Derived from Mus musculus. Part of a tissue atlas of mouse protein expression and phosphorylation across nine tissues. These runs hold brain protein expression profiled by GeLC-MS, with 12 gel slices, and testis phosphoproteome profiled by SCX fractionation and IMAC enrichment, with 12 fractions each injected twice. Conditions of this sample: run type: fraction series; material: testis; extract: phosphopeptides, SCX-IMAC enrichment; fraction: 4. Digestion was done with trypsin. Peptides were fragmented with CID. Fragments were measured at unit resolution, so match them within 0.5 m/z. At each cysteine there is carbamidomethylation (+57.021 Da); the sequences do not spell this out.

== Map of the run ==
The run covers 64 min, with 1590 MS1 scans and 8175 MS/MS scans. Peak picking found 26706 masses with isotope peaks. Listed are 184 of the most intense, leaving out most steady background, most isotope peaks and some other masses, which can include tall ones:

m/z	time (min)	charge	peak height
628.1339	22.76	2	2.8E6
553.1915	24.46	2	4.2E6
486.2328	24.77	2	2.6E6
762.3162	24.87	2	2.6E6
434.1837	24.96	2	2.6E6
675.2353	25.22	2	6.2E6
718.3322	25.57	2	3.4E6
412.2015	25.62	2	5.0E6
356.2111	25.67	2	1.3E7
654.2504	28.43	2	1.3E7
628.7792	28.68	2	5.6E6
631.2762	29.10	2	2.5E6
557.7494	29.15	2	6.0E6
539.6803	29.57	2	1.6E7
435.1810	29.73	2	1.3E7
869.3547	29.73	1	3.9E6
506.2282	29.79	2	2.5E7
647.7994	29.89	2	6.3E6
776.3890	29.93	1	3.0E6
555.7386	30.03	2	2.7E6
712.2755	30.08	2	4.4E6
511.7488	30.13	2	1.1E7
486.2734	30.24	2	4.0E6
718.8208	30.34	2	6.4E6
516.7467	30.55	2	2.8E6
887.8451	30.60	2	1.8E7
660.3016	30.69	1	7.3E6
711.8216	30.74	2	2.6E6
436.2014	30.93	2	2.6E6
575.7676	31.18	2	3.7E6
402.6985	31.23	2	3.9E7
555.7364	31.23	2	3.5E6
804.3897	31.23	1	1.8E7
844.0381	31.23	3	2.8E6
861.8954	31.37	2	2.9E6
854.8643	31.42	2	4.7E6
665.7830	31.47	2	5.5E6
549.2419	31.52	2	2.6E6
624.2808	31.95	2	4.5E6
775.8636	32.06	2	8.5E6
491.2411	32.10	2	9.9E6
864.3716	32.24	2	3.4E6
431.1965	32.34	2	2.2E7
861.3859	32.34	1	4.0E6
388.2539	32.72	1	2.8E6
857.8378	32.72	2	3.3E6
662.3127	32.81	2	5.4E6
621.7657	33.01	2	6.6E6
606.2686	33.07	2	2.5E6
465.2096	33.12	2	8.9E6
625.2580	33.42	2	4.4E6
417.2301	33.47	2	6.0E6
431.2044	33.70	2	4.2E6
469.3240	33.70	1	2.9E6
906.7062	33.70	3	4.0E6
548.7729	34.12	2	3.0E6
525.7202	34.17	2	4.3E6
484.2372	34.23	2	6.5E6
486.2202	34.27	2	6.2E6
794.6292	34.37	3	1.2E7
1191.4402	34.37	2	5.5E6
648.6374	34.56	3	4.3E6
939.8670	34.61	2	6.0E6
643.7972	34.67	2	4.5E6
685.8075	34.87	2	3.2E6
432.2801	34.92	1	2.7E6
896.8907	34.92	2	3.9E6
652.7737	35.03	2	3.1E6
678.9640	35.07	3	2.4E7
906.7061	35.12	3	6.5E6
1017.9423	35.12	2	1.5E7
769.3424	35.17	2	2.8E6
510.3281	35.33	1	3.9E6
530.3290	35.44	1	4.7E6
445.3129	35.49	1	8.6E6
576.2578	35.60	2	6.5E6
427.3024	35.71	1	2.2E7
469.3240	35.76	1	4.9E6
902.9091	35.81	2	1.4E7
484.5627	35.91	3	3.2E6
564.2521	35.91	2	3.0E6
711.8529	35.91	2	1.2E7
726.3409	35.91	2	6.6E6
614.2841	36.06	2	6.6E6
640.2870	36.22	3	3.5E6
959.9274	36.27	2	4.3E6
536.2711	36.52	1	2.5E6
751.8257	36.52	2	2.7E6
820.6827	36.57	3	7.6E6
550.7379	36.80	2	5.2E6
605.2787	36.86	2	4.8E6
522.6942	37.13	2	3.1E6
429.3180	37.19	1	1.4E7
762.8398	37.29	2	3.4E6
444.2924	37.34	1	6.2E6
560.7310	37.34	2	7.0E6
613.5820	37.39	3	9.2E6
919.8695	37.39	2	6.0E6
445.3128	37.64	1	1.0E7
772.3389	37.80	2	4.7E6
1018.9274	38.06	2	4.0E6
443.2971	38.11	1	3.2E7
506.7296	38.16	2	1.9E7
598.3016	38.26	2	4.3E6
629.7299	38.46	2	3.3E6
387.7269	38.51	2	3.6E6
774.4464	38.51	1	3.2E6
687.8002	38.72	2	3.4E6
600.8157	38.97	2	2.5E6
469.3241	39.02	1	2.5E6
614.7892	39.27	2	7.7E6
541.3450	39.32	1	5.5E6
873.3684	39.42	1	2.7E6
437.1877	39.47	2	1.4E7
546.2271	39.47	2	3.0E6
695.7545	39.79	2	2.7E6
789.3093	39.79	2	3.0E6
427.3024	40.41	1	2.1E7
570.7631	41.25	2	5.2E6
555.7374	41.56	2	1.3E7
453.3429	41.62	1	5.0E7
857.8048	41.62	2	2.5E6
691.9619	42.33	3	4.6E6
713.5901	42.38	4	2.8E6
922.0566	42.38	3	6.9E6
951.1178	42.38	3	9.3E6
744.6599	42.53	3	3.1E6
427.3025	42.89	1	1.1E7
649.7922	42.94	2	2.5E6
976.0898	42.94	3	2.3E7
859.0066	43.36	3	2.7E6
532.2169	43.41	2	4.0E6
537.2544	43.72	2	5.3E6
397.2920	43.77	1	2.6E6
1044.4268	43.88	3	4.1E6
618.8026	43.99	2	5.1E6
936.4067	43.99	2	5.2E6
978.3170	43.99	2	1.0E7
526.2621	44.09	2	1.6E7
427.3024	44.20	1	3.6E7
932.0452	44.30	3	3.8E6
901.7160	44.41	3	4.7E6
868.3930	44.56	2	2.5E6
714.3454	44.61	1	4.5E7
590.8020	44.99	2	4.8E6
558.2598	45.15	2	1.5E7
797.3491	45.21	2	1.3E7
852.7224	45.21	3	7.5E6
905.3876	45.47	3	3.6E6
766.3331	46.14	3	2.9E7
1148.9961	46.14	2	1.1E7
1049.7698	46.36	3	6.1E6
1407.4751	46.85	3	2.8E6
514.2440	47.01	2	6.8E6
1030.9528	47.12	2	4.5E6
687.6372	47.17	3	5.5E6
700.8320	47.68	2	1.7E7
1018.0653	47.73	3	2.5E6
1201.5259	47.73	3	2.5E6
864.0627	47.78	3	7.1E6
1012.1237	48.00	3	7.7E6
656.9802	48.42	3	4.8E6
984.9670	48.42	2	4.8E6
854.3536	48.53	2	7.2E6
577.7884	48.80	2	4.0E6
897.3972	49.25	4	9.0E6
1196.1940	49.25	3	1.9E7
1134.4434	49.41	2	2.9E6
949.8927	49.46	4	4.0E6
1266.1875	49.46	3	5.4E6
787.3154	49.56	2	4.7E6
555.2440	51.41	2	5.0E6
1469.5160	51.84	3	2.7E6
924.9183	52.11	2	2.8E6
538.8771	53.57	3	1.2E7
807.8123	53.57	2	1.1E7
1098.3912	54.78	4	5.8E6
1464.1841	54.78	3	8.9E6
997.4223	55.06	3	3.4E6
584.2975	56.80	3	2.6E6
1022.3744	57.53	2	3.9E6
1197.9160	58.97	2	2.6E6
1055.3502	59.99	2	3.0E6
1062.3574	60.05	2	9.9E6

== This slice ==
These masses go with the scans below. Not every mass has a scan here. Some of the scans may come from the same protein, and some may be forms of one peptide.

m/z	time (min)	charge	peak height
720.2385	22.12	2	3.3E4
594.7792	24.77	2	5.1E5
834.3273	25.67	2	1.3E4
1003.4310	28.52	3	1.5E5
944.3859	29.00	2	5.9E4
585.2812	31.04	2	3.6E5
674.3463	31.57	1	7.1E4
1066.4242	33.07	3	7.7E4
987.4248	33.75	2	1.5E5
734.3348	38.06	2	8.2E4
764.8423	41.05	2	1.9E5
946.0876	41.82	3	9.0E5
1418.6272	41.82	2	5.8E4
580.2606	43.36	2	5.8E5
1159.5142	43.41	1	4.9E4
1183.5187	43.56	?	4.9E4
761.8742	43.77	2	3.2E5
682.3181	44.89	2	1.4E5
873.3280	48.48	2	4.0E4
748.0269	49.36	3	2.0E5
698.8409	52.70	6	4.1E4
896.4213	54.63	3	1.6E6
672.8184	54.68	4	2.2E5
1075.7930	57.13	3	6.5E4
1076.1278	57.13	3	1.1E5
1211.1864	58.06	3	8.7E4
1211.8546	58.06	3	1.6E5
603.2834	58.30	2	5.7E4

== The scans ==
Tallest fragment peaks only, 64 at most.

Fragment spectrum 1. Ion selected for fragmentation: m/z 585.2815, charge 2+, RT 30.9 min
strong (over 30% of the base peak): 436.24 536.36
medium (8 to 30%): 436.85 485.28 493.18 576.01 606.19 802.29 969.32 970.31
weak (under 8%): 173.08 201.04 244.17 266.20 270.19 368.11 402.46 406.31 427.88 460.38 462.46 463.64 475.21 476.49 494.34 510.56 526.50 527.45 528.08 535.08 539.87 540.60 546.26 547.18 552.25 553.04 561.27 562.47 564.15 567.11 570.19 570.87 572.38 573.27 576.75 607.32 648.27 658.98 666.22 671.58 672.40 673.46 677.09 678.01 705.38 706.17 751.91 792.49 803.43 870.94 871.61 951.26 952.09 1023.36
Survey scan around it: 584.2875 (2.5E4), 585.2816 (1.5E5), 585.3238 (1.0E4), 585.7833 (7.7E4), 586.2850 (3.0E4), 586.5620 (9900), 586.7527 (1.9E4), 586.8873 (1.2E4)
Matched peaks: 493.18 = y5, 606.19 = y6 +L, 802.29 = y8 +PV, 969.32 = y9 +S(+79.97), 485.28 = y9^2, 201.04 = b2 +TV, 368.11 = b3 +S(+79.97), 564.15 = b5 +PV, 244.17 = y2-H2O, 475.21 = y5-H2O, 951.26 = y9-H2O, 436.24 = y9-H3PO4^2, 270.19 = b3-H3PO4, 546.26 = b5-H2O, 666.22 = b7-H3PO4, 173.08 = a2, 536.36 = precursor-H3PO4^2, 576.01 = precursor-H2O^2, 494.34 = y5+i, 607.32 = y6+i, 803.43 = y8+i, 952.09 = y9-H2O+i, 970.31 = y9+i
Ranked matches:
1) TVS(+79.97)PVLSGSSR [0.99]

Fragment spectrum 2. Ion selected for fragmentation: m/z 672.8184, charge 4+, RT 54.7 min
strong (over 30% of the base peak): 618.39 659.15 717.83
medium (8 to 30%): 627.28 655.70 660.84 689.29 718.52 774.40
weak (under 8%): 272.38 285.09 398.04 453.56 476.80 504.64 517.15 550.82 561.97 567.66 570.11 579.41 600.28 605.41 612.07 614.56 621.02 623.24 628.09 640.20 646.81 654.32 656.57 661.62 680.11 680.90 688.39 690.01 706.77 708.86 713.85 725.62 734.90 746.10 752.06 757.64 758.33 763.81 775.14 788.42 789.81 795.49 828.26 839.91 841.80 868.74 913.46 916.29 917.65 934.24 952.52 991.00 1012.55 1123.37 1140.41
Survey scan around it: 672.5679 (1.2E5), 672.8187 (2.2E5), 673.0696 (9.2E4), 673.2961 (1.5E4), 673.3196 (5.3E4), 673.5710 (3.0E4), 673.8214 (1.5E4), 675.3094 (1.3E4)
Matched peaks: 623.24 = y5, 660.84 = y11^2, 689.29 = y12^2 +G, 717.83 = y13^2 +G, 774.40 = y14^2 +L, 285.09 = b3 +GLN, 398.04 = b4 +L, 570.11 = b6 +DG, 952.52 = b10, 1140.41 = b12 +ST, 627.28 = b13^2 +L, 655.70 = b14^2 +G, 654.32 = b7-NH3, 618.39 = b13-H2O^2
Ranked matches:
1) GLNLDGTPALSTLGGFS(+79.97)PASKPSS(+79.97)PR via the M+1 peak [0.70]
2) GLNLDGTPALSTLGGFS(+79.97)PASKPS(+79.97)SPR via the M+1 peak [0.15]
3) GLNLDGTPALSTLGGFSPAS(+79.97)KPSS(+79.97)PR via the M+1 peak [0.10]

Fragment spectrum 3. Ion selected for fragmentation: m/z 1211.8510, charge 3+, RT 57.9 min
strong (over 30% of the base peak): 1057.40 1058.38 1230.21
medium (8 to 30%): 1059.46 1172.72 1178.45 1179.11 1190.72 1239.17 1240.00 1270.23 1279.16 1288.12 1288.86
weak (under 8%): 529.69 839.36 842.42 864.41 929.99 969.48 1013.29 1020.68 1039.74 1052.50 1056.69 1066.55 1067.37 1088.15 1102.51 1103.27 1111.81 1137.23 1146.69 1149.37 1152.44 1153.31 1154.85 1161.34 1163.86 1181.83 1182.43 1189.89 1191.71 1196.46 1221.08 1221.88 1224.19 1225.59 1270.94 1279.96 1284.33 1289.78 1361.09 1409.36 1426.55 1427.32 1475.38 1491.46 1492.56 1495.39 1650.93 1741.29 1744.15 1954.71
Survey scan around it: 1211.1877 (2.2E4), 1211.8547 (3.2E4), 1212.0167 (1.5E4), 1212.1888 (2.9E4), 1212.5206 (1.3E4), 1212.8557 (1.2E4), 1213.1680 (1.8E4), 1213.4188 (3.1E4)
Matched peaks: 1057.40 = y10, 839.36 = y16^2, 1066.55 = b10, 1426.55 = b13 +SSW, 1954.71 = b17, 1288.12 = b23^2, 1161.34 = b21-H3PO4^2, 1189.89 = b22-H3PO4^2, 1279.16 = b23-H2O^2, 1650.93 = b31-H3PO4^2, 1178.45 = precursor-H3PO4^3, 1058.38 = y10+i
Ranked matches:
1) KVSGPDS(+79.97)SLDSSWS(+79.97)PTYSVMFGVPPGPTNEMSK via the M+2 peak [0.20]
2) KVS(+79.97)GPDSSLDSSWS(+79.97)PTYSVMFGVPPGPTNEMSK via the M+2 peak [0.20]
3) KVSGPDSS(+79.97)LDSSWS(+79.97)PTYSVMFGVPPGPTNEMSK via the M+2 peak [0.20]
4) KVSGPDSSLDS(+79.97)SWS(+79.97)PTYSVMFGVPPGPTNEMSK via the M+2 peak [0.05]

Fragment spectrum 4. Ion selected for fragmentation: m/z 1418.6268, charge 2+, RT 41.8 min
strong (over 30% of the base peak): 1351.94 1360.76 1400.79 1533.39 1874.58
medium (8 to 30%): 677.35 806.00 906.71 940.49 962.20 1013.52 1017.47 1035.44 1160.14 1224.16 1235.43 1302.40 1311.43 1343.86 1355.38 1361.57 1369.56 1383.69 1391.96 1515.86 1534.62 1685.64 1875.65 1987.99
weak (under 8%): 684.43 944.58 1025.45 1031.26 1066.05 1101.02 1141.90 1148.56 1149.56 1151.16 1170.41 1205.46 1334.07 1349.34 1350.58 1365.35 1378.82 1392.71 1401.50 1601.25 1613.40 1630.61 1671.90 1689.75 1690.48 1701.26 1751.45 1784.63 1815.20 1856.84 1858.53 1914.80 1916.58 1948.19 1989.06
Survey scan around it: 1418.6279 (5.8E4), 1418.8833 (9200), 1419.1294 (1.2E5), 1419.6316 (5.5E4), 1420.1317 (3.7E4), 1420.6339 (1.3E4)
Matched peaks: 677.35 = y6, 1035.44 = y9 +ETQ, 1148.56 = y10 +L, 1235.43 = y11 +S, 1533.39 = y14 +PSN, 1874.58 = y17 +SSS(+79.97), 1987.99 = y18 +L, 1224.16 = y23^2, 1311.43 = y25^2 +SS, 962.20 = b10, 1400.79 = b14, 1017.47 = y9-H2O, 1689.75 = y16-H3PO4, 1856.84 = y17-H2O, 1031.26 = b11-H2O, 1205.46 = b13-H3PO4, 1302.40 = b14-H3PO4, 1784.63 = b18-NH3, 1369.56 = precursor-H3PO4^2, 1875.65 = y17+i, 1989.06 = y18+i
Ranked matches:
1) SQSSEGVSSLSSS(+79.97)PSNSLETQSQSLSR [0.70]
2) SQSSEGVSSLSS(+79.97)SPSNSLETQSQSLSR [0.10]
3) SQSSEGVSSLS(+79.97)SSPSNSLETQSQSLSR [0.10]

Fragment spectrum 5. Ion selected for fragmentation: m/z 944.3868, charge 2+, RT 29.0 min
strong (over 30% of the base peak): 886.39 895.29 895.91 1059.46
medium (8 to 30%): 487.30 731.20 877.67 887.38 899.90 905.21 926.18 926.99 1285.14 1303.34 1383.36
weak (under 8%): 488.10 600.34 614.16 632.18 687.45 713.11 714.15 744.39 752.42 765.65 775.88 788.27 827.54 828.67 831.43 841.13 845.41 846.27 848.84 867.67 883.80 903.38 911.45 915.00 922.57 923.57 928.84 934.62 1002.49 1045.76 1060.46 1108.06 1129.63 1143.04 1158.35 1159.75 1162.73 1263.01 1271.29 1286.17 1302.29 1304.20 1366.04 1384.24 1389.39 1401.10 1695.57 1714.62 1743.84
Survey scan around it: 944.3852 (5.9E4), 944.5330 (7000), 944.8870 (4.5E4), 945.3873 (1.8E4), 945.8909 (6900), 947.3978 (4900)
Matched peaks: 487.30 = y4, 600.34 = y5 +L, 687.45 = y6 +S, 744.39 = y7 +G, 831.43 = y8 +S, 1002.49 = y11 +GGG, 1059.46 = y12 +G, 886.39 = b10, 632.18 = b8-H3PO4, 731.20 = b9-H3PO4, 788.27 = b10-H3PO4, 845.41 = b11-H3PO4, 1303.34 = b17-H3PO4, 1383.36 = b17-H2O, 1695.57 = b20-H2O, 895.29 = precursor-H3PO4^2, 887.38 = b10+i, 1060.46 = y12+i, 1304.20 = b17-H3PO4+i, 1384.24 = b17-H2O+i
Ranked matches:
1) GGGS(+79.97)CSGSVGGGGSGSLPSQR [0.40]
2) GGGSCSGS(+79.97)VGGGGSGSLPSQR [0.35]
3) GGGSCS(+79.97)GSVGGGGSGSLPSQR [0.25]

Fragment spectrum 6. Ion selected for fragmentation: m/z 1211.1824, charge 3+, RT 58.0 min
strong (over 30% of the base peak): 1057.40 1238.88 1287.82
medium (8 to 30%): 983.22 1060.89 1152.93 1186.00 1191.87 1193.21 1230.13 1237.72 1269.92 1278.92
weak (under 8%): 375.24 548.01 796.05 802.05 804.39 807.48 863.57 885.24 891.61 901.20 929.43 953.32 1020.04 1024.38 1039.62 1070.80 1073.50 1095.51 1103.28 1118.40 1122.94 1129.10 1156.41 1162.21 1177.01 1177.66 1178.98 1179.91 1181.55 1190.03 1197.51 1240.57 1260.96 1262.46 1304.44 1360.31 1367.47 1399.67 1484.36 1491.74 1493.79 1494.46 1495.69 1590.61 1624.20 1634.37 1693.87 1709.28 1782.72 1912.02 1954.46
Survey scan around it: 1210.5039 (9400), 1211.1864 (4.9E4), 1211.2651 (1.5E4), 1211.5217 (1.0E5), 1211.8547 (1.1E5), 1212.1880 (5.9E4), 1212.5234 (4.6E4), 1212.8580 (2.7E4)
Matched peaks: 863.57 = y8, 1057.40 = y10 +PP, 1491.74 = y14, 1590.61 = y15 +V, 796.05 = y15^2, 1020.04 = y19^2, 1073.50 = b11, 1240.57 = b12 +S(+79.97), 1238.88 = b22^2, 1634.37 = b30^2, 1039.62 = y10-H2O, 1495.69 = b14-H3PO4, 1278.92 = b23-H2O^2, 1287.82 = b24-H3PO4^2 or b23^2
Ranked matches:
1) KVSGPDSSLDSS(+79.97)WS(+79.97)PTYSVMFGVPPGPTNEMSK [0.25]
2) KVS(+79.97)GPDSSLDSSWS(+79.97)PTYSVMFGVPPGPTNEMSK [0.20]
3) KVSGPDS(+79.97)SLDSSWS(+79.97)PTYSVMFGVPPGPTNEMSK [0.15]
4) KVSGPDSS(+79.97)LDSSWS(+79.97)PTYSVMFGVPPGPTNEMSK [0.15]

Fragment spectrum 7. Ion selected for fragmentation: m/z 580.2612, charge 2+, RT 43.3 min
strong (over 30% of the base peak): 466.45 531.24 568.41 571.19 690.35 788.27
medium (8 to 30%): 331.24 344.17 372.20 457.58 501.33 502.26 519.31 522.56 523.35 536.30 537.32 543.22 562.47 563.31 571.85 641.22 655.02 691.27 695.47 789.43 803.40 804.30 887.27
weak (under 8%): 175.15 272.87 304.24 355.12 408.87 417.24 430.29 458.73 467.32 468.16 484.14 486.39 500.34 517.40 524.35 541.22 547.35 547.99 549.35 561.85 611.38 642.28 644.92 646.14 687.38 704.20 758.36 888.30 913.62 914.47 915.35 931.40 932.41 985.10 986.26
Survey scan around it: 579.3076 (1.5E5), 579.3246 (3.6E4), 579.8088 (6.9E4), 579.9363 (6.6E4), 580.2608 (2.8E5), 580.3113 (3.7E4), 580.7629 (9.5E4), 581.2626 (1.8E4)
Matched peaks: 175.15 = y1 +R, 304.24 = y2 +E, 417.24 = y3 +L, 641.22 = y5 +GS(+79.97), 788.27 = y6 +F, 372.20 = b4, 519.31 = b5 +F, 486.39 = y4-H3PO4, 543.22 = y5-H3PO4, 690.35 = y6-H3PO4, 355.12 = b4-NH3, 758.36 = b8-H3PO4, 344.17 = a4, 501.33 = y8^2 or b5-H2O, 887.27 = y7 or b9-H3PO4, 531.24 = precursor-H3PO4^2, 571.19 = precursor-H2O^2, 642.28 = y5+i, 691.27 = y6-H3PO4+i
Ranked matches:
1) GTNVFGS(+79.97)LER [0.98]

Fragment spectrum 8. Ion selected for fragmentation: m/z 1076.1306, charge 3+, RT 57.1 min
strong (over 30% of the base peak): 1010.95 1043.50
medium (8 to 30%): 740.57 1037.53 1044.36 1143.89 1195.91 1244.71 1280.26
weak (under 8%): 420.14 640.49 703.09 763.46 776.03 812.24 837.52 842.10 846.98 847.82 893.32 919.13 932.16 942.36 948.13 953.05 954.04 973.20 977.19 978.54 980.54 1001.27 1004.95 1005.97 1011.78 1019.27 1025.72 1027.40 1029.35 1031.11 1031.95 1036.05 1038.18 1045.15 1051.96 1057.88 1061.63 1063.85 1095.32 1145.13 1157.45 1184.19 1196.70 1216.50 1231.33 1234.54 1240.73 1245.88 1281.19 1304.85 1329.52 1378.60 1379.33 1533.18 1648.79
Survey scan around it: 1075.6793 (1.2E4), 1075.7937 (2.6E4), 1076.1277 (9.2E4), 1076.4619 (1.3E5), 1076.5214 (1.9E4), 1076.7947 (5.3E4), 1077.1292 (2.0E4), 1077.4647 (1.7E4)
Matched peaks: 740.57 = y12^2, 776.03 = y13^2 +A, 846.98 = y15^2 +AA, 953.05 = y17^2 +LV, 1010.95 = y18^2 +D, 1244.71 = y22^2, 1280.26 = y23^2 +A, 1231.33 = y23-H3PO4^2, 1648.79 = b17-H3PO4, 1304.85 = b25-H3PO4^2, 1195.91 = b23^2 or y22-H3PO4^2, 1043.50 = precursor-H3PO4^3
Ranked matches:
1) STDS(+79.97)PVAGS(+79.97)EDDLVAAAPLLHSPEWSEER via the M+1 peak [0.65]
2) S(+79.97)TDSPVAGS(+79.97)EDDLVAAAPLLHSPEWSEER via the M+1 peak [0.20]
3) ST(+79.97)DSPVAGS(+79.97)EDDLVAAAPLLHSPEWSEER via the M+1 peak [0.10]

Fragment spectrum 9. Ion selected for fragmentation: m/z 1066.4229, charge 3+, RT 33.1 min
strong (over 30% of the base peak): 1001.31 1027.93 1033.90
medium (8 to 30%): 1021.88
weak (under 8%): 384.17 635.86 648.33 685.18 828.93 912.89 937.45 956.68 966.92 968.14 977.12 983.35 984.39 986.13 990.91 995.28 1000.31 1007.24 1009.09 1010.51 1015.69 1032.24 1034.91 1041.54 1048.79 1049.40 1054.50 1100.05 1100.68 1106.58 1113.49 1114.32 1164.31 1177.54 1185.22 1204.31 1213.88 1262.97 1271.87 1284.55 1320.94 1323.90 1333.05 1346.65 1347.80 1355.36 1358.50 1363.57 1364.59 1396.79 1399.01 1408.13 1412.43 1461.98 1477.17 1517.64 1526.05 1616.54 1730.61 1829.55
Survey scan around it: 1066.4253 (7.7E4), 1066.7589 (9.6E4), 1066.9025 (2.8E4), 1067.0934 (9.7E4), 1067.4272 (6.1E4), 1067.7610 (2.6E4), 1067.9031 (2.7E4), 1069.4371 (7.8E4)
Matched peaks: 648.33 = y5, 1262.97 = y20^2, 384.17 = b4, 1000.31 = b10, 1616.54 = b15, 1730.61 = b16 +N, 1185.22 = b21^2, 1333.05 = b23^2 +T(+79.97)D, 1526.05 = b26^2 +QEE, 635.86 = y10-H3PO4^2, 986.13 = y16-H3PO4^2, 983.35 = b10-NH3, 1412.43 = b25-H3PO4^2, 1477.17 = b26-H3PO4^2, 1033.90 = precursor-H3PO4^3
Ranked matches:
1) (-17.03)-QSNASSDVEVEEKETNVS(+79.97)KEDT(+79.97)DQEEK [0.90]

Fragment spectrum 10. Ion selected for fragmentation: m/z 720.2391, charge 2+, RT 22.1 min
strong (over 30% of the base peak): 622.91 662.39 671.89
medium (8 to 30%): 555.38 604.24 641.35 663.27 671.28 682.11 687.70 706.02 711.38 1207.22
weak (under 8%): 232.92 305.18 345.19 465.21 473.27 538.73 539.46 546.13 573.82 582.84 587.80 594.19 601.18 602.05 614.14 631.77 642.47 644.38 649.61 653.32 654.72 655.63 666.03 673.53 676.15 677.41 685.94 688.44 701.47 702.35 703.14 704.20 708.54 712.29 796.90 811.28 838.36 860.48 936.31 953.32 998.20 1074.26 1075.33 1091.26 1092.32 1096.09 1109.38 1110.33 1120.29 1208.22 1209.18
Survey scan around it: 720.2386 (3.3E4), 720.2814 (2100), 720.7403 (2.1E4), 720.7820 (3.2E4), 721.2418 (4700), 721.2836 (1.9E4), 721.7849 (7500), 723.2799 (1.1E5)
Matched peaks: 305.18 = y3 +SAK, 465.21 = y4 +C, 594.19 = y5 +E, 838.36 = y7 +DE, 1120.29 = y9 +S(+79.97)D, 1207.22 = y10 +S, 604.24 = y10^2, 232.92 = b2 +TM, 1109.38 = y10-H3PO4, 555.38 = y10-H3PO4^2, 671.28 = precursor-H3PO4^2, 711.38 = precursor-H2O^2, 1208.22 = y10+i
Ranked matches:
1) TMSS(+79.97)DDEECSAK [0.65]
2) TMS(+79.97)SDDEECSAK [0.25]

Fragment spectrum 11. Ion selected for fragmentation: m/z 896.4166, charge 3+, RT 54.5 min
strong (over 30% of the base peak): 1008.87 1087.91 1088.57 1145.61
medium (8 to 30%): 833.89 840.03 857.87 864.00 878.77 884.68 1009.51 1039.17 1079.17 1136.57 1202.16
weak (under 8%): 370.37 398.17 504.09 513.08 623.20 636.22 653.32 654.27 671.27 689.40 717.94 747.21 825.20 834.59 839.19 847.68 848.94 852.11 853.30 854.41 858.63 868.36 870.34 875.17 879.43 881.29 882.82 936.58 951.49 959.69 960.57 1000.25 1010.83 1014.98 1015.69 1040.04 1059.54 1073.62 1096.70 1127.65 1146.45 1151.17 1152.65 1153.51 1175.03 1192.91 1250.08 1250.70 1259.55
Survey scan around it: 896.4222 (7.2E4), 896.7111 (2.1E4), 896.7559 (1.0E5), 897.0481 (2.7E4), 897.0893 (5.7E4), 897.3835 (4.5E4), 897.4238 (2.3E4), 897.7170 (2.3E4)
Matched peaks: 623.20 = y5, 868.36 = y16^2, 1008.87 = y19^2 +PAL, 1059.54 = y20^2 +T, 1087.91 = y21^2 +G, 1145.61 = y22^2 +D, 1202.16 = y23^2 +L, 398.17 = b4, 513.08 = b5 +D, 671.27 = b7 +GT, 839.19 = b9 +PA, 1136.57 = y22-H2O^2, 833.89 = y24-H2O^3 or y24-NH3^3, 1039.17 = b11 or y21-H3PO4^2, 1079.17 = y21-H2O^2 or y21-NH3^2, 864.00 = precursor-H3PO4^3
Ranked matches:
1) GLNLDGTPALSTLGGFS(+79.97)PASKPSS(+79.97)PR [0.65]
2) GLNLDGTPALSTLGGFS(+79.97)PASKPS(+79.97)SPR [0.15]
3) GLNLDGTPALS(+79.97)TLGGFSPASKPSS(+79.97)PR [0.05]
4) GLNLDGTPALSTLGGFSPAS(+79.97)KPSS(+79.97)PR [0.05]

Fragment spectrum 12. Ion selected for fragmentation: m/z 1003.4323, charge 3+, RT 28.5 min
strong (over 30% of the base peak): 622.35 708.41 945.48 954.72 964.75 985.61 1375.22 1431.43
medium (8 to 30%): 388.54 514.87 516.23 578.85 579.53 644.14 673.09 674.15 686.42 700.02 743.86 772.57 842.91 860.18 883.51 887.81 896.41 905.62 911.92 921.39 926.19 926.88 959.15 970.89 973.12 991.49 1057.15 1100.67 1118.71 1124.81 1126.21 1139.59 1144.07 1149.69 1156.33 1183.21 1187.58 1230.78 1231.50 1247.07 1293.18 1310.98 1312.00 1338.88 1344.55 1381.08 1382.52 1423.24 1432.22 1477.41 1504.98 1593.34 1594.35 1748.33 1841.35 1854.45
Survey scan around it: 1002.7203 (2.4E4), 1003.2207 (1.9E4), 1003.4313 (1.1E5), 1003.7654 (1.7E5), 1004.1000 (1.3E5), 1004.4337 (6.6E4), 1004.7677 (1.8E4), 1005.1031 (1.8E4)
Matched peaks: 516.23 = y4, 644.14 = y5 +Q, 772.57 = y6 +Q, 514.87 = y8^2 +QQ, 578.85 = y9^2 +Q, 622.35 = y10^2 +S, 1344.55 = y11 +T, 673.09 = y11^2, 708.41 = y12^2 +A, 743.86 = y13^2 +A, 842.91 = y15^2 +PT, 1057.15 = y19^2, 1100.67 = y20^2 +S, 1144.07 = y21^2 +S, 1187.58 = y22^2 +S, 1231.50 = y23^2 +S, 1338.88 = y25^2 +ES, 896.41 = b9, 1183.21 = b23^2, 1247.07 = b24^2 +Q, 1310.98 = b25^2 +Q, 1375.22 = b26^2 +Q, 1431.43 = b27^2 +L, 964.75 = y18-H3PO4^2, 1382.52 = b27-H3PO4^2, 883.51 = b18^2 or y7-NH3, 926.88 = b19^2 or y16^2, 1139.59 = y9-NH3 or b12-H2O, 970.89 = precursor-H3PO4^3
Ranked matches:
1) MAEESSSSSSSSS(+79.97)PTAATSQQQQQQQLK [0.85]
2) MAEESSSSSSSS(+79.97)SPTAATSQQQQQQQLK [0.05]

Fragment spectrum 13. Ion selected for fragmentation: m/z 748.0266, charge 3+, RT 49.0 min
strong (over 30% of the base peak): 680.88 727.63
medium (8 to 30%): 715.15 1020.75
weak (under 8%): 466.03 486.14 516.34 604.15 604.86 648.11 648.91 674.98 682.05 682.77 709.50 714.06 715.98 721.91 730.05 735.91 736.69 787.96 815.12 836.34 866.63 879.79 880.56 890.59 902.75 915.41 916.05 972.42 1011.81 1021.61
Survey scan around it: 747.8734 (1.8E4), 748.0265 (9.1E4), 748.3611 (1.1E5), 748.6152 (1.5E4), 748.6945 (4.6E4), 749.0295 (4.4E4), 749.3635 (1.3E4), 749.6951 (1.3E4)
Matched peaks: 516.34 = y4, 836.34 = y14^2, 879.79 = y15^2 +S, 915.41 = y16^2 +A, 1020.75 = y18^2 +PL, 680.88 = y18^3, 815.12 = b16-H3PO4^2, 715.15 = precursor-H3PO4^3
Ranked matches:
1) TTPLASPS(+79.97)LSPGRSLT(+79.97)PPFR [0.30]
2) TTPLASPSLS(+79.97)PGRSLT(+79.97)PPFR [0.20]
3) TTPLAS(+79.97)PSLSPGRSLT(+79.97)PPFR [0.15]
4) TTPLASPS(+79.97)LSPGRS(+79.97)LTPPFR [0.10]

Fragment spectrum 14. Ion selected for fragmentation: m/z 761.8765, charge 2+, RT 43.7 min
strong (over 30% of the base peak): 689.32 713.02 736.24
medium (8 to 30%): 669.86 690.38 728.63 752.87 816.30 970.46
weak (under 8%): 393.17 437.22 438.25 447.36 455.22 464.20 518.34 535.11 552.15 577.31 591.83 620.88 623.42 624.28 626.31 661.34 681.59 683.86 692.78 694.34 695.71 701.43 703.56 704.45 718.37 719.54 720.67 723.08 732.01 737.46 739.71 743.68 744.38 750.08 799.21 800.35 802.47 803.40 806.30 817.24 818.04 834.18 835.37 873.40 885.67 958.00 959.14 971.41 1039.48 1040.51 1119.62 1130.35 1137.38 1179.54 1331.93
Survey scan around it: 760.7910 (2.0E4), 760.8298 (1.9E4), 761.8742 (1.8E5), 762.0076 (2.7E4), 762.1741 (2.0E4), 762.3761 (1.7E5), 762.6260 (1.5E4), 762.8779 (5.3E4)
Matched peaks: 393.17 = y3 +FAR, 464.20 = y4 +A, 689.32 = y6 +PQ, 802.47 = y7 +L, 437.22 = y8^2 +A, 970.46 = y9 +P, 626.31 = y11^2 +NS(+79.97), 669.86 = y12^2 +S, 834.18 = b8, 1130.35 = b11 +PQA, 1039.48 = y10-H3PO4, 1119.62 = y10-H2O, 620.88 = y12-H3PO4^2, 455.22 = b5-H3PO4, 535.11 = b5-H2O, 552.15 = b6-H3PO4, 736.24 = b8-H3PO4, 816.30 = b8-H2O, 1179.54 = b12-H3PO4, 713.02 = precursor-H3PO4^2, 752.87 = precursor-H2O^2, 690.38 = y6+i, 803.40 = y7+i, 835.37 = b8+i, 971.41 = y9+i, 1040.51 = y10-H3PO4+i
Ranked matches:
1) LASNS(+79.97)PALPQAFAR [0.99]

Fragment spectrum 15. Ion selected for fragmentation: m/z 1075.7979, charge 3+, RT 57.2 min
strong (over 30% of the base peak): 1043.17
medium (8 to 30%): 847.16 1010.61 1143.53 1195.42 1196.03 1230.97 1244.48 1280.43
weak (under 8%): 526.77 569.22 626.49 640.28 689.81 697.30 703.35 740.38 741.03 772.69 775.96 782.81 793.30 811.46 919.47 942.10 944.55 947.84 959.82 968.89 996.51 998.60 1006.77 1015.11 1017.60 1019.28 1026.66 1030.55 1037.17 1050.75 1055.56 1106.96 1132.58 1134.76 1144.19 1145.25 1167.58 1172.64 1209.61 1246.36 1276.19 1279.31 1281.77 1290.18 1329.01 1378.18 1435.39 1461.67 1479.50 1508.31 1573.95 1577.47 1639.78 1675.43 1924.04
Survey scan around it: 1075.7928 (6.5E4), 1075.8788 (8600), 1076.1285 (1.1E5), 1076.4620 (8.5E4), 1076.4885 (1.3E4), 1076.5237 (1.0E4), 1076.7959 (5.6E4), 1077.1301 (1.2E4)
Matched peaks: 1019.28 = y8, 740.38 = y12^2, 775.96 = y13^2 +A, 811.46 = y14^2 +A, 847.16 = y15^2 +A, 1010.61 = y18^2 +DLV, 1132.58 = y20^2 +ED, 1244.48 = y22^2 +GS(+79.97), 1280.43 = y23^2 +A, 1378.18 = y25^2 +PV, 1675.43 = b16, 1196.03 = b23^2, 1230.97 = y23-H3PO4^2, 569.22 = b6-H3PO4, 640.28 = b7-H3PO4, 697.30 = b8-H3PO4, 1043.17 = precursor-H3PO4^3
Ranked matches:
1) STDS(+79.97)PVAGS(+79.97)EDDLVAAAPLLHSPEWSEER [0.70]
2) ST(+79.97)DSPVAGS(+79.97)EDDLVAAAPLLHSPEWSEER [0.10]
3) S(+79.97)TDSPVAGS(+79.97)EDDLVAAAPLLHSPEWSEER [0.10]

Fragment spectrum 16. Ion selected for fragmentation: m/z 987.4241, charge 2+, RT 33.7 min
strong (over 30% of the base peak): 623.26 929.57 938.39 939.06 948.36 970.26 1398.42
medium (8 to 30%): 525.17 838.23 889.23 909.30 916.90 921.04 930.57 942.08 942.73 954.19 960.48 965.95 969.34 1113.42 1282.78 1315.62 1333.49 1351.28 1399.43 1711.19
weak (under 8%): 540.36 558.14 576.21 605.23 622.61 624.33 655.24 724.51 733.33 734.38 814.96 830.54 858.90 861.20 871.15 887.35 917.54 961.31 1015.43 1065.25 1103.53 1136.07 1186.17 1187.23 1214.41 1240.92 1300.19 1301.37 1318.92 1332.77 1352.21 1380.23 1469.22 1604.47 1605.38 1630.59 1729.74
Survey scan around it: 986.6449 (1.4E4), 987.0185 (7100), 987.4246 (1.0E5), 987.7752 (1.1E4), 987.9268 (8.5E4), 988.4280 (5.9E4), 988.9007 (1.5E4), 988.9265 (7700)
Matched peaks: 623.26 = y5, 838.23 = y7 +SQ, 909.30 = y8 +A, 1113.42 = y10 +GF, 1214.41 = y11 +T, 1301.37 = y12 +S, 1398.42 = y13 +P, 858.90 = y16^2 +SCA, 887.35 = y17^2 +G, 576.21 = b6, 861.20 = b9 +PST, 1065.25 = b11 +GF, 1351.28 = b14 +ASQ, 525.17 = y5-H3PO4, 605.23 = y5-H2O, 733.33 = y6-H2O, 1015.43 = y10-H3PO4, 558.14 = b6-H2O, 655.24 = b7-H2O, 1333.49 = b14-H2O, 1604.47 = b17-H3PO4, 938.39 = precursor-H3PO4^2, 624.33 = y5+i, 1352.21 = b14+i, 1399.43 = y13+i, 1605.38 = b17-H3PO4+i
Ranked matches:
1) LSGSCAPSTGFASQPSS(+79.97)PR [0.80]
2) LSGSCAPSTGFASQPS(+79.97)SPR [0.20]

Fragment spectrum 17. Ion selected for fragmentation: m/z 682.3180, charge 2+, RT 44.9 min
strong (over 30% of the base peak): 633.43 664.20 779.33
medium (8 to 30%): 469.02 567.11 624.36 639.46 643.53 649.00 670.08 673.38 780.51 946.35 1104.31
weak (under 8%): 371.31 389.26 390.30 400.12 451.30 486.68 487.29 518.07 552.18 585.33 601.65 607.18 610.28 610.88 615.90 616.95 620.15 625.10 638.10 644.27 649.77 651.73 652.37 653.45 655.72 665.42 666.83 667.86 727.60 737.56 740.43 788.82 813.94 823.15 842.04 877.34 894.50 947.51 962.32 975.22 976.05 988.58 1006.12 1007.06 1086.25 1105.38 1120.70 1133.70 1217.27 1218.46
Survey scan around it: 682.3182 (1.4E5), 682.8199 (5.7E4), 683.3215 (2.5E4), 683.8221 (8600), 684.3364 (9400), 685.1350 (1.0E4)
Matched peaks: 389.26 = y3 +EIK, 585.33 = y5 +PV, 779.33 = y7 +PP, 946.35 = y8 +S(+79.97), 975.22 = b9, 1104.31 = b10 +E, 400.12 = b4-H2O, 664.20 = b6-H2O, 877.34 = b9-H3PO4, 1086.25 = b10-H2O, 633.43 = precursor-H3PO4^2, 673.38 = precursor-H2O^2, 780.51 = y7+i, 947.51 = y8+i, 976.05 = b9+i, 1105.38 = b10+i
Ranked matches:
1) GSSWS(+79.97)PPPVEIK [0.99]

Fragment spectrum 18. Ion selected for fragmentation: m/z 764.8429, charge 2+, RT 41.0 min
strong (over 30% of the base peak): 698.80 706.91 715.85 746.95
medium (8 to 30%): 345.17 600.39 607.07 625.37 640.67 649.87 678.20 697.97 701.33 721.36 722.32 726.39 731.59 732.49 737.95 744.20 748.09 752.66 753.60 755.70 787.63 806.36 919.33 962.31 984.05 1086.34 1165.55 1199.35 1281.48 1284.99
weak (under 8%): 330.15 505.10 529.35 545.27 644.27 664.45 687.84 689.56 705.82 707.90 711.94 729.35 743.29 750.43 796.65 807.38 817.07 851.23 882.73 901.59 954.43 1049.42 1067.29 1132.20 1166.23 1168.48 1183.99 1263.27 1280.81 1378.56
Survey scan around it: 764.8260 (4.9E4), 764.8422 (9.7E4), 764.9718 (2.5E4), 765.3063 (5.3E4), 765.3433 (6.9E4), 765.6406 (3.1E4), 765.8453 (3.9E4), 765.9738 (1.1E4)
Matched peaks: 678.20 = y6, 806.36 = y7 +K, 919.33 = y8 +L, 1086.34 = y9 +S(+79.97), 1199.35 = y10 +I, 600.39 = y10^2, 330.15 = b3 +EAE, 851.23 = b7, 1067.29 = b9 +ES, 1168.48 = b10 +T, 1281.48 = b11 +L, 698.80 = b12^2 +D, 625.37 = b6-H3PO4, 962.31 = b8-H2O, 1049.42 = b9-H2O, 1378.56 = b12-H2O, 649.87 = b12-H3PO4^2, 715.85 = precursor-H3PO4^2, 755.70 = precursor-H2O^2, 807.38 = y7+i
Ranked matches:
1) EAEIS(+79.97)LKESTLDN [0.99]

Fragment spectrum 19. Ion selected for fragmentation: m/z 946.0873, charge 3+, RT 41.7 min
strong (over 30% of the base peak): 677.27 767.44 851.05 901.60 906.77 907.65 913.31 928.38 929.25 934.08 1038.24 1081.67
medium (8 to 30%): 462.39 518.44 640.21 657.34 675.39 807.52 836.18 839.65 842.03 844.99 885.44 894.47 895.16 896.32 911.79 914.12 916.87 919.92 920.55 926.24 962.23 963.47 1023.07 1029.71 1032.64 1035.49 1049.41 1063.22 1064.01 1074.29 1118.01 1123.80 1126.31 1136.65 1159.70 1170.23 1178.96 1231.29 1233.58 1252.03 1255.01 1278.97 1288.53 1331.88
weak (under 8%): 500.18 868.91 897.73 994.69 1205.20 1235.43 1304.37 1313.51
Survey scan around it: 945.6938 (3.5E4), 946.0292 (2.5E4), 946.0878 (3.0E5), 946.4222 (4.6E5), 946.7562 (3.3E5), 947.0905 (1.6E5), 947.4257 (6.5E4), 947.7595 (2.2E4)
Matched peaks: 462.39 = y4, 677.27 = y6 +SQ, 1035.49 = y9 +ETQ, 518.44 = y9^2, 1235.43 = y11 +SL, 767.44 = y14^2 +PSN, 851.05 = y15^2 +S(+79.97), 894.47 = y16^2 +S, 994.69 = y18^2 +LS, 1038.24 = y19^2 +S, 1081.67 = y20^2 +S, 1159.70 = y22^2 +GV, 962.23 = b10, 1049.41 = b11 +S, 1136.65 = b12 +S, 844.99 = b17^2, 901.60 = b18^2 +L, 1288.53 = b25^2, 1331.88 = b26^2 +S, 657.34 = b7-H2O, 916.87 = b19-H3PO4^2, 675.39 = b7 or y12^2, 913.31 = precursor-H3PO4^3
Ranked matches:
1) SQSSEGVSSLSSS(+79.97)PSNSLETQSQSLSR [0.90]

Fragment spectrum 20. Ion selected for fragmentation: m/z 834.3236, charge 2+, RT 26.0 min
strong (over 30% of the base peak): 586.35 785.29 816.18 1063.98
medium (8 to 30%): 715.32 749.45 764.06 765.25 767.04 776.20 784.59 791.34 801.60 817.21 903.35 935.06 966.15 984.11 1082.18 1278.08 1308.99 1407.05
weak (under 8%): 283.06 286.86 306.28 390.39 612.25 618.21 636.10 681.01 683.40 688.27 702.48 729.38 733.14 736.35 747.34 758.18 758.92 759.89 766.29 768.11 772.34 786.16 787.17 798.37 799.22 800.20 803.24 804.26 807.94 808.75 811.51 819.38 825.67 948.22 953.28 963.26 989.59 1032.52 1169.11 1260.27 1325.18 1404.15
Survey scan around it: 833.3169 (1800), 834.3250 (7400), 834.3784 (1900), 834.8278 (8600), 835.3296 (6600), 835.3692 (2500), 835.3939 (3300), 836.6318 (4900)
Matched peaks: 586.35 = y5, 715.32 = y6 +E, 816.18 = y7 +T, 903.35 = y8 +S, 1032.52 = y9 +E, 636.10 = b6, 765.25 = b7 +E, 953.28 = b9 +ST, 1082.18 = b10 +E, 798.37 = y7-H2O, 799.22 = y7-NH3, 618.21 = b6-H2O, 935.06 = b9-H2O, 984.11 = b10-H3PO4, 1260.27 = b12-H2O, 785.29 = precursor-H3PO4^2, 766.29 = b7+i, 817.21 = y7+i
Ranked matches:
1) (-17.03)-QS(+79.97)GDGQESTEPVENK [0.99]

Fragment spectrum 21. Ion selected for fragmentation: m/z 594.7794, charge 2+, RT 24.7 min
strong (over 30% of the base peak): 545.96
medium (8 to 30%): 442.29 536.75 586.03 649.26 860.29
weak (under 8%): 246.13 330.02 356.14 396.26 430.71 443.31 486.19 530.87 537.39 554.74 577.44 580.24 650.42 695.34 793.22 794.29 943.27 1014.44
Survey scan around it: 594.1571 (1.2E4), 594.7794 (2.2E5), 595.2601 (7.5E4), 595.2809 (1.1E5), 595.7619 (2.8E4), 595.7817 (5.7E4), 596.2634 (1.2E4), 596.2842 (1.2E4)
Matched peaks: 246.13 = y2 +AR, 442.29 = y4 +PV, 793.22 = y7 +PSS(+79.97), 396.26 = b3 +(-17.03)-QQR, 580.24 = b5 +PS, 1014.44 = b9, 695.34 = y7-H3PO4, 649.26 = b6-H3PO4, 545.96 = precursor-H3PO4^2, 586.03 = precursor-H2O^2, 443.31 = y4+i, 650.42 = b6-H3PO4+i, 794.29 = y7+i
Ranked matches:
1) (-17.03)-QQRPSS(+79.97)PVAR [0.98]

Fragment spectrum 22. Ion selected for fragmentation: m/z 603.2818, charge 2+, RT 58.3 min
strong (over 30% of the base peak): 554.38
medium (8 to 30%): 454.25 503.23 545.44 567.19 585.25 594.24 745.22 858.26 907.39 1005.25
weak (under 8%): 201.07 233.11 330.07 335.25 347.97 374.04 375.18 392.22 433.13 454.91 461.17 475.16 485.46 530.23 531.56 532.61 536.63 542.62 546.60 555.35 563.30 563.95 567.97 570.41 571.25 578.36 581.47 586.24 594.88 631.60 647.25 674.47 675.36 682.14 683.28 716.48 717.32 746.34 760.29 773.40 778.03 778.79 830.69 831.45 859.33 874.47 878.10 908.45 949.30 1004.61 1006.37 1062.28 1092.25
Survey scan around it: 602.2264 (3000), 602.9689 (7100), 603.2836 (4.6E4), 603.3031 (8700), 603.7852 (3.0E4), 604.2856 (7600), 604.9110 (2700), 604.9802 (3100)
Matched peaks: 392.22 = y4, 745.22 = y6 +S(+79.97)W, 858.26 = y7 +L, 1005.25 = y8 +F, 503.23 = y8^2, 201.07 = b2 +LS, 347.97 = b3 +F, 461.17 = b4 +L, 375.18 = y4-NH3, 647.25 = y6-H3PO4, 760.29 = y7-H3PO4, 907.39 = y8-H3PO4, 454.25 = y8-H3PO4^2, 330.07 = b3-H2O, 530.23 = b5-H3PO4, 773.40 = b7-H3PO4, 874.47 = b8-H3PO4, 433.13 = a4, 554.38 = precursor-H3PO4^2, 594.24 = precursor-H2O^2, 746.34 = y6+i, 859.33 = y7+i, 908.45 = y8-H3PO4+i, 1006.37 = y8+i
Ranked matches:
1) LSFLS(+79.97)WGTSK [0.99]

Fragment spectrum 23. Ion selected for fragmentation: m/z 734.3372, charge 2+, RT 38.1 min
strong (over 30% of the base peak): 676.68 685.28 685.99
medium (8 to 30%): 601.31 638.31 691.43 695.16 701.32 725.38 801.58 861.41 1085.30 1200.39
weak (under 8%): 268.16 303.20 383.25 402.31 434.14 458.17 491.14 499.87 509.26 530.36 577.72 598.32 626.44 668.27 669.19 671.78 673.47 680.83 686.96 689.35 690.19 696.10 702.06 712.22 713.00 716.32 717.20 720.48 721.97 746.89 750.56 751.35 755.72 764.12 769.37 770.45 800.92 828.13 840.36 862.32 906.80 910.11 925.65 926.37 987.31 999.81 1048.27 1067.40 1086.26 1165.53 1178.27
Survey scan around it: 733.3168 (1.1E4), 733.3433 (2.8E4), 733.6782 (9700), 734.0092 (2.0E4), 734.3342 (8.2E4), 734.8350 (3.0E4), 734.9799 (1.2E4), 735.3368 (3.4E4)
Matched peaks: 303.20 = y2 +QR, 402.31 = y3 +V, 530.36 = y4 +Q, 601.31 = y5 +A, 861.41 = y7 +PY, 1085.30 = y9 +GS(+79.97), 1200.39 = y10 +D, 268.16 = b3 +GPL, 383.25 = b4 +D, 1165.53 = b11, 509.26 = b6-H3PO4, 769.37 = b8-H3PO4, 840.36 = b9-H3PO4, 685.28 = precursor-H3PO4^2, 725.38 = precursor-H2O^2, 862.32 = y7+i, 1086.26 = y9+i
Ranked matches:
1) GPLDGS(+79.97)PYAQVQR [0.99]

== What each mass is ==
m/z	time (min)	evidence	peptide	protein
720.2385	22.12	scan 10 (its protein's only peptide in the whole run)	TMSS(+79.97)DDEECSAK (site uncertain)	Ints10 (rests on one peptide)
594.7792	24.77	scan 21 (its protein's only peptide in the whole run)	(-17.03)-QQRPSS(+79.97)PVAR	Rnf6 (rests on one peptide)
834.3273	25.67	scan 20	(-17.03)-QS(+79.97)GDGQESTEPVENK	Casc3
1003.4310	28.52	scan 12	MAEESSSSSSSSS(+79.97)PTAATSQQQQQQQLK (site uncertain)	Cul4b
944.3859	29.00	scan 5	GGGS(+79.97)CSGSVGGGGSGSLPSQR (site uncertain)	Casc3
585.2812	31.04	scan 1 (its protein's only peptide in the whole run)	TVS(+79.97)PVLSGSSR	Ptpn20 (rests on one peptide)
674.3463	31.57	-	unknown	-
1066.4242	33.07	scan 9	(-17.03)-QSNASSDVEVEEKETNVS(+79.97)KEDT(+79.97)DQEEK	Psip1
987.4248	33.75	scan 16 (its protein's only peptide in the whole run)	LSGSCAPSTGFASQPSS(+79.97)PR (site uncertain)	Helb (rests on one peptide)
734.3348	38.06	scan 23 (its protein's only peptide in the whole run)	GPLDGS(+79.97)PYAQVQR	Tns2 (rests on one peptide)
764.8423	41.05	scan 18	EAEIS(+79.97)LKESTLDN	Psip1
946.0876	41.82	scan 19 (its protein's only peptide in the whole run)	SQSSEGVSSLSSS(+79.97)PSNSLETQSQSLSR	Ube4b (rests on one peptide)
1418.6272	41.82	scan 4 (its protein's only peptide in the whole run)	SQSSEGVSSLSSS(+79.97)PSNSLETQSQSLSR (site uncertain)	Ube4b (rests on one peptide)
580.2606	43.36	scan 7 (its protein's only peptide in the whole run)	GTNVFGS(+79.97)LER	Melk (rests on one peptide)
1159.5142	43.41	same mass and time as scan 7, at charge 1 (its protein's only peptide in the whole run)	GTNVFGS(+79.97)LER	Melk (rests on one peptide)
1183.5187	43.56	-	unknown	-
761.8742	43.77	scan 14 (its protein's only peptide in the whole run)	LASNS(+79.97)PALPQAFAR	Psmd9 (rests on one peptide)
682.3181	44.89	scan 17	GSSWS(+79.97)PPPVEIK	Ahctf1
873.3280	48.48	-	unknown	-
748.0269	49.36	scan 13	TTPLASPS(+79.97)LSPGRSLT(+79.97)PPFR (only a guess)	Ahctf1, if the peptide is right
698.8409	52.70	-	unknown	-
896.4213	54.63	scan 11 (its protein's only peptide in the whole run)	GLNLDGTPALSTLGGFS(+79.97)PASKPSS(+79.97)PR (site uncertain)	Ccnl1 (rests on one peptide)
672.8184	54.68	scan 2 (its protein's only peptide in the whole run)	GLNLDGTPALSTLGGFS(+79.97)PASKPSS(+79.97)PR via the M+1 peak (site uncertain)	Ccnl1 (rests on one peptide)
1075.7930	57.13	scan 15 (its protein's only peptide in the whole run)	STDS(+79.97)PVAGS(+79.97)EDDLVAAAPLLHSPEWSEER (site uncertain)	Bicc1 (rests on one peptide)
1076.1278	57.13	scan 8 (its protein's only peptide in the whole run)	STDS(+79.97)PVAGS(+79.97)EDDLVAAAPLLHSPEWSEER via the M+1 peak (site uncertain)	Bicc1 (rests on one peptide)
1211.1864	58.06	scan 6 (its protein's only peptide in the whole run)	KVSGPDSSLDSS(+79.97)WS(+79.97)PTYSVMFGVPPGPTNEMSK (only a guess)	Uba1y, if the peptide is right (rests on one peptide)
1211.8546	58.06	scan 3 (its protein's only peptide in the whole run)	KVSGPDS(+79.97)SLDSSWS(+79.97)PTYSVMFGVPPGPTNEMSK via the M+2 peak (only a guess)	Uba1y, if the peptide is right (rests on one peptide)
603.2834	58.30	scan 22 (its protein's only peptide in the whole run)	LSFLS(+79.97)WGTSK	Rhpn2 (rests on one peptide)

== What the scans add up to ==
- Scans 5 and 20: 2 peptides of Protein CASC3 (Casc3, Q8K3W3). These scans cover residues 31-51 and 144-158 of its 698 residues.
- Scans 9 and 18: 2 peptides of PC4 and SFRS1-interacting protein (Psip1, Q99JF8). These scans cover residues 101-127 and 516-528 of its 528 residues.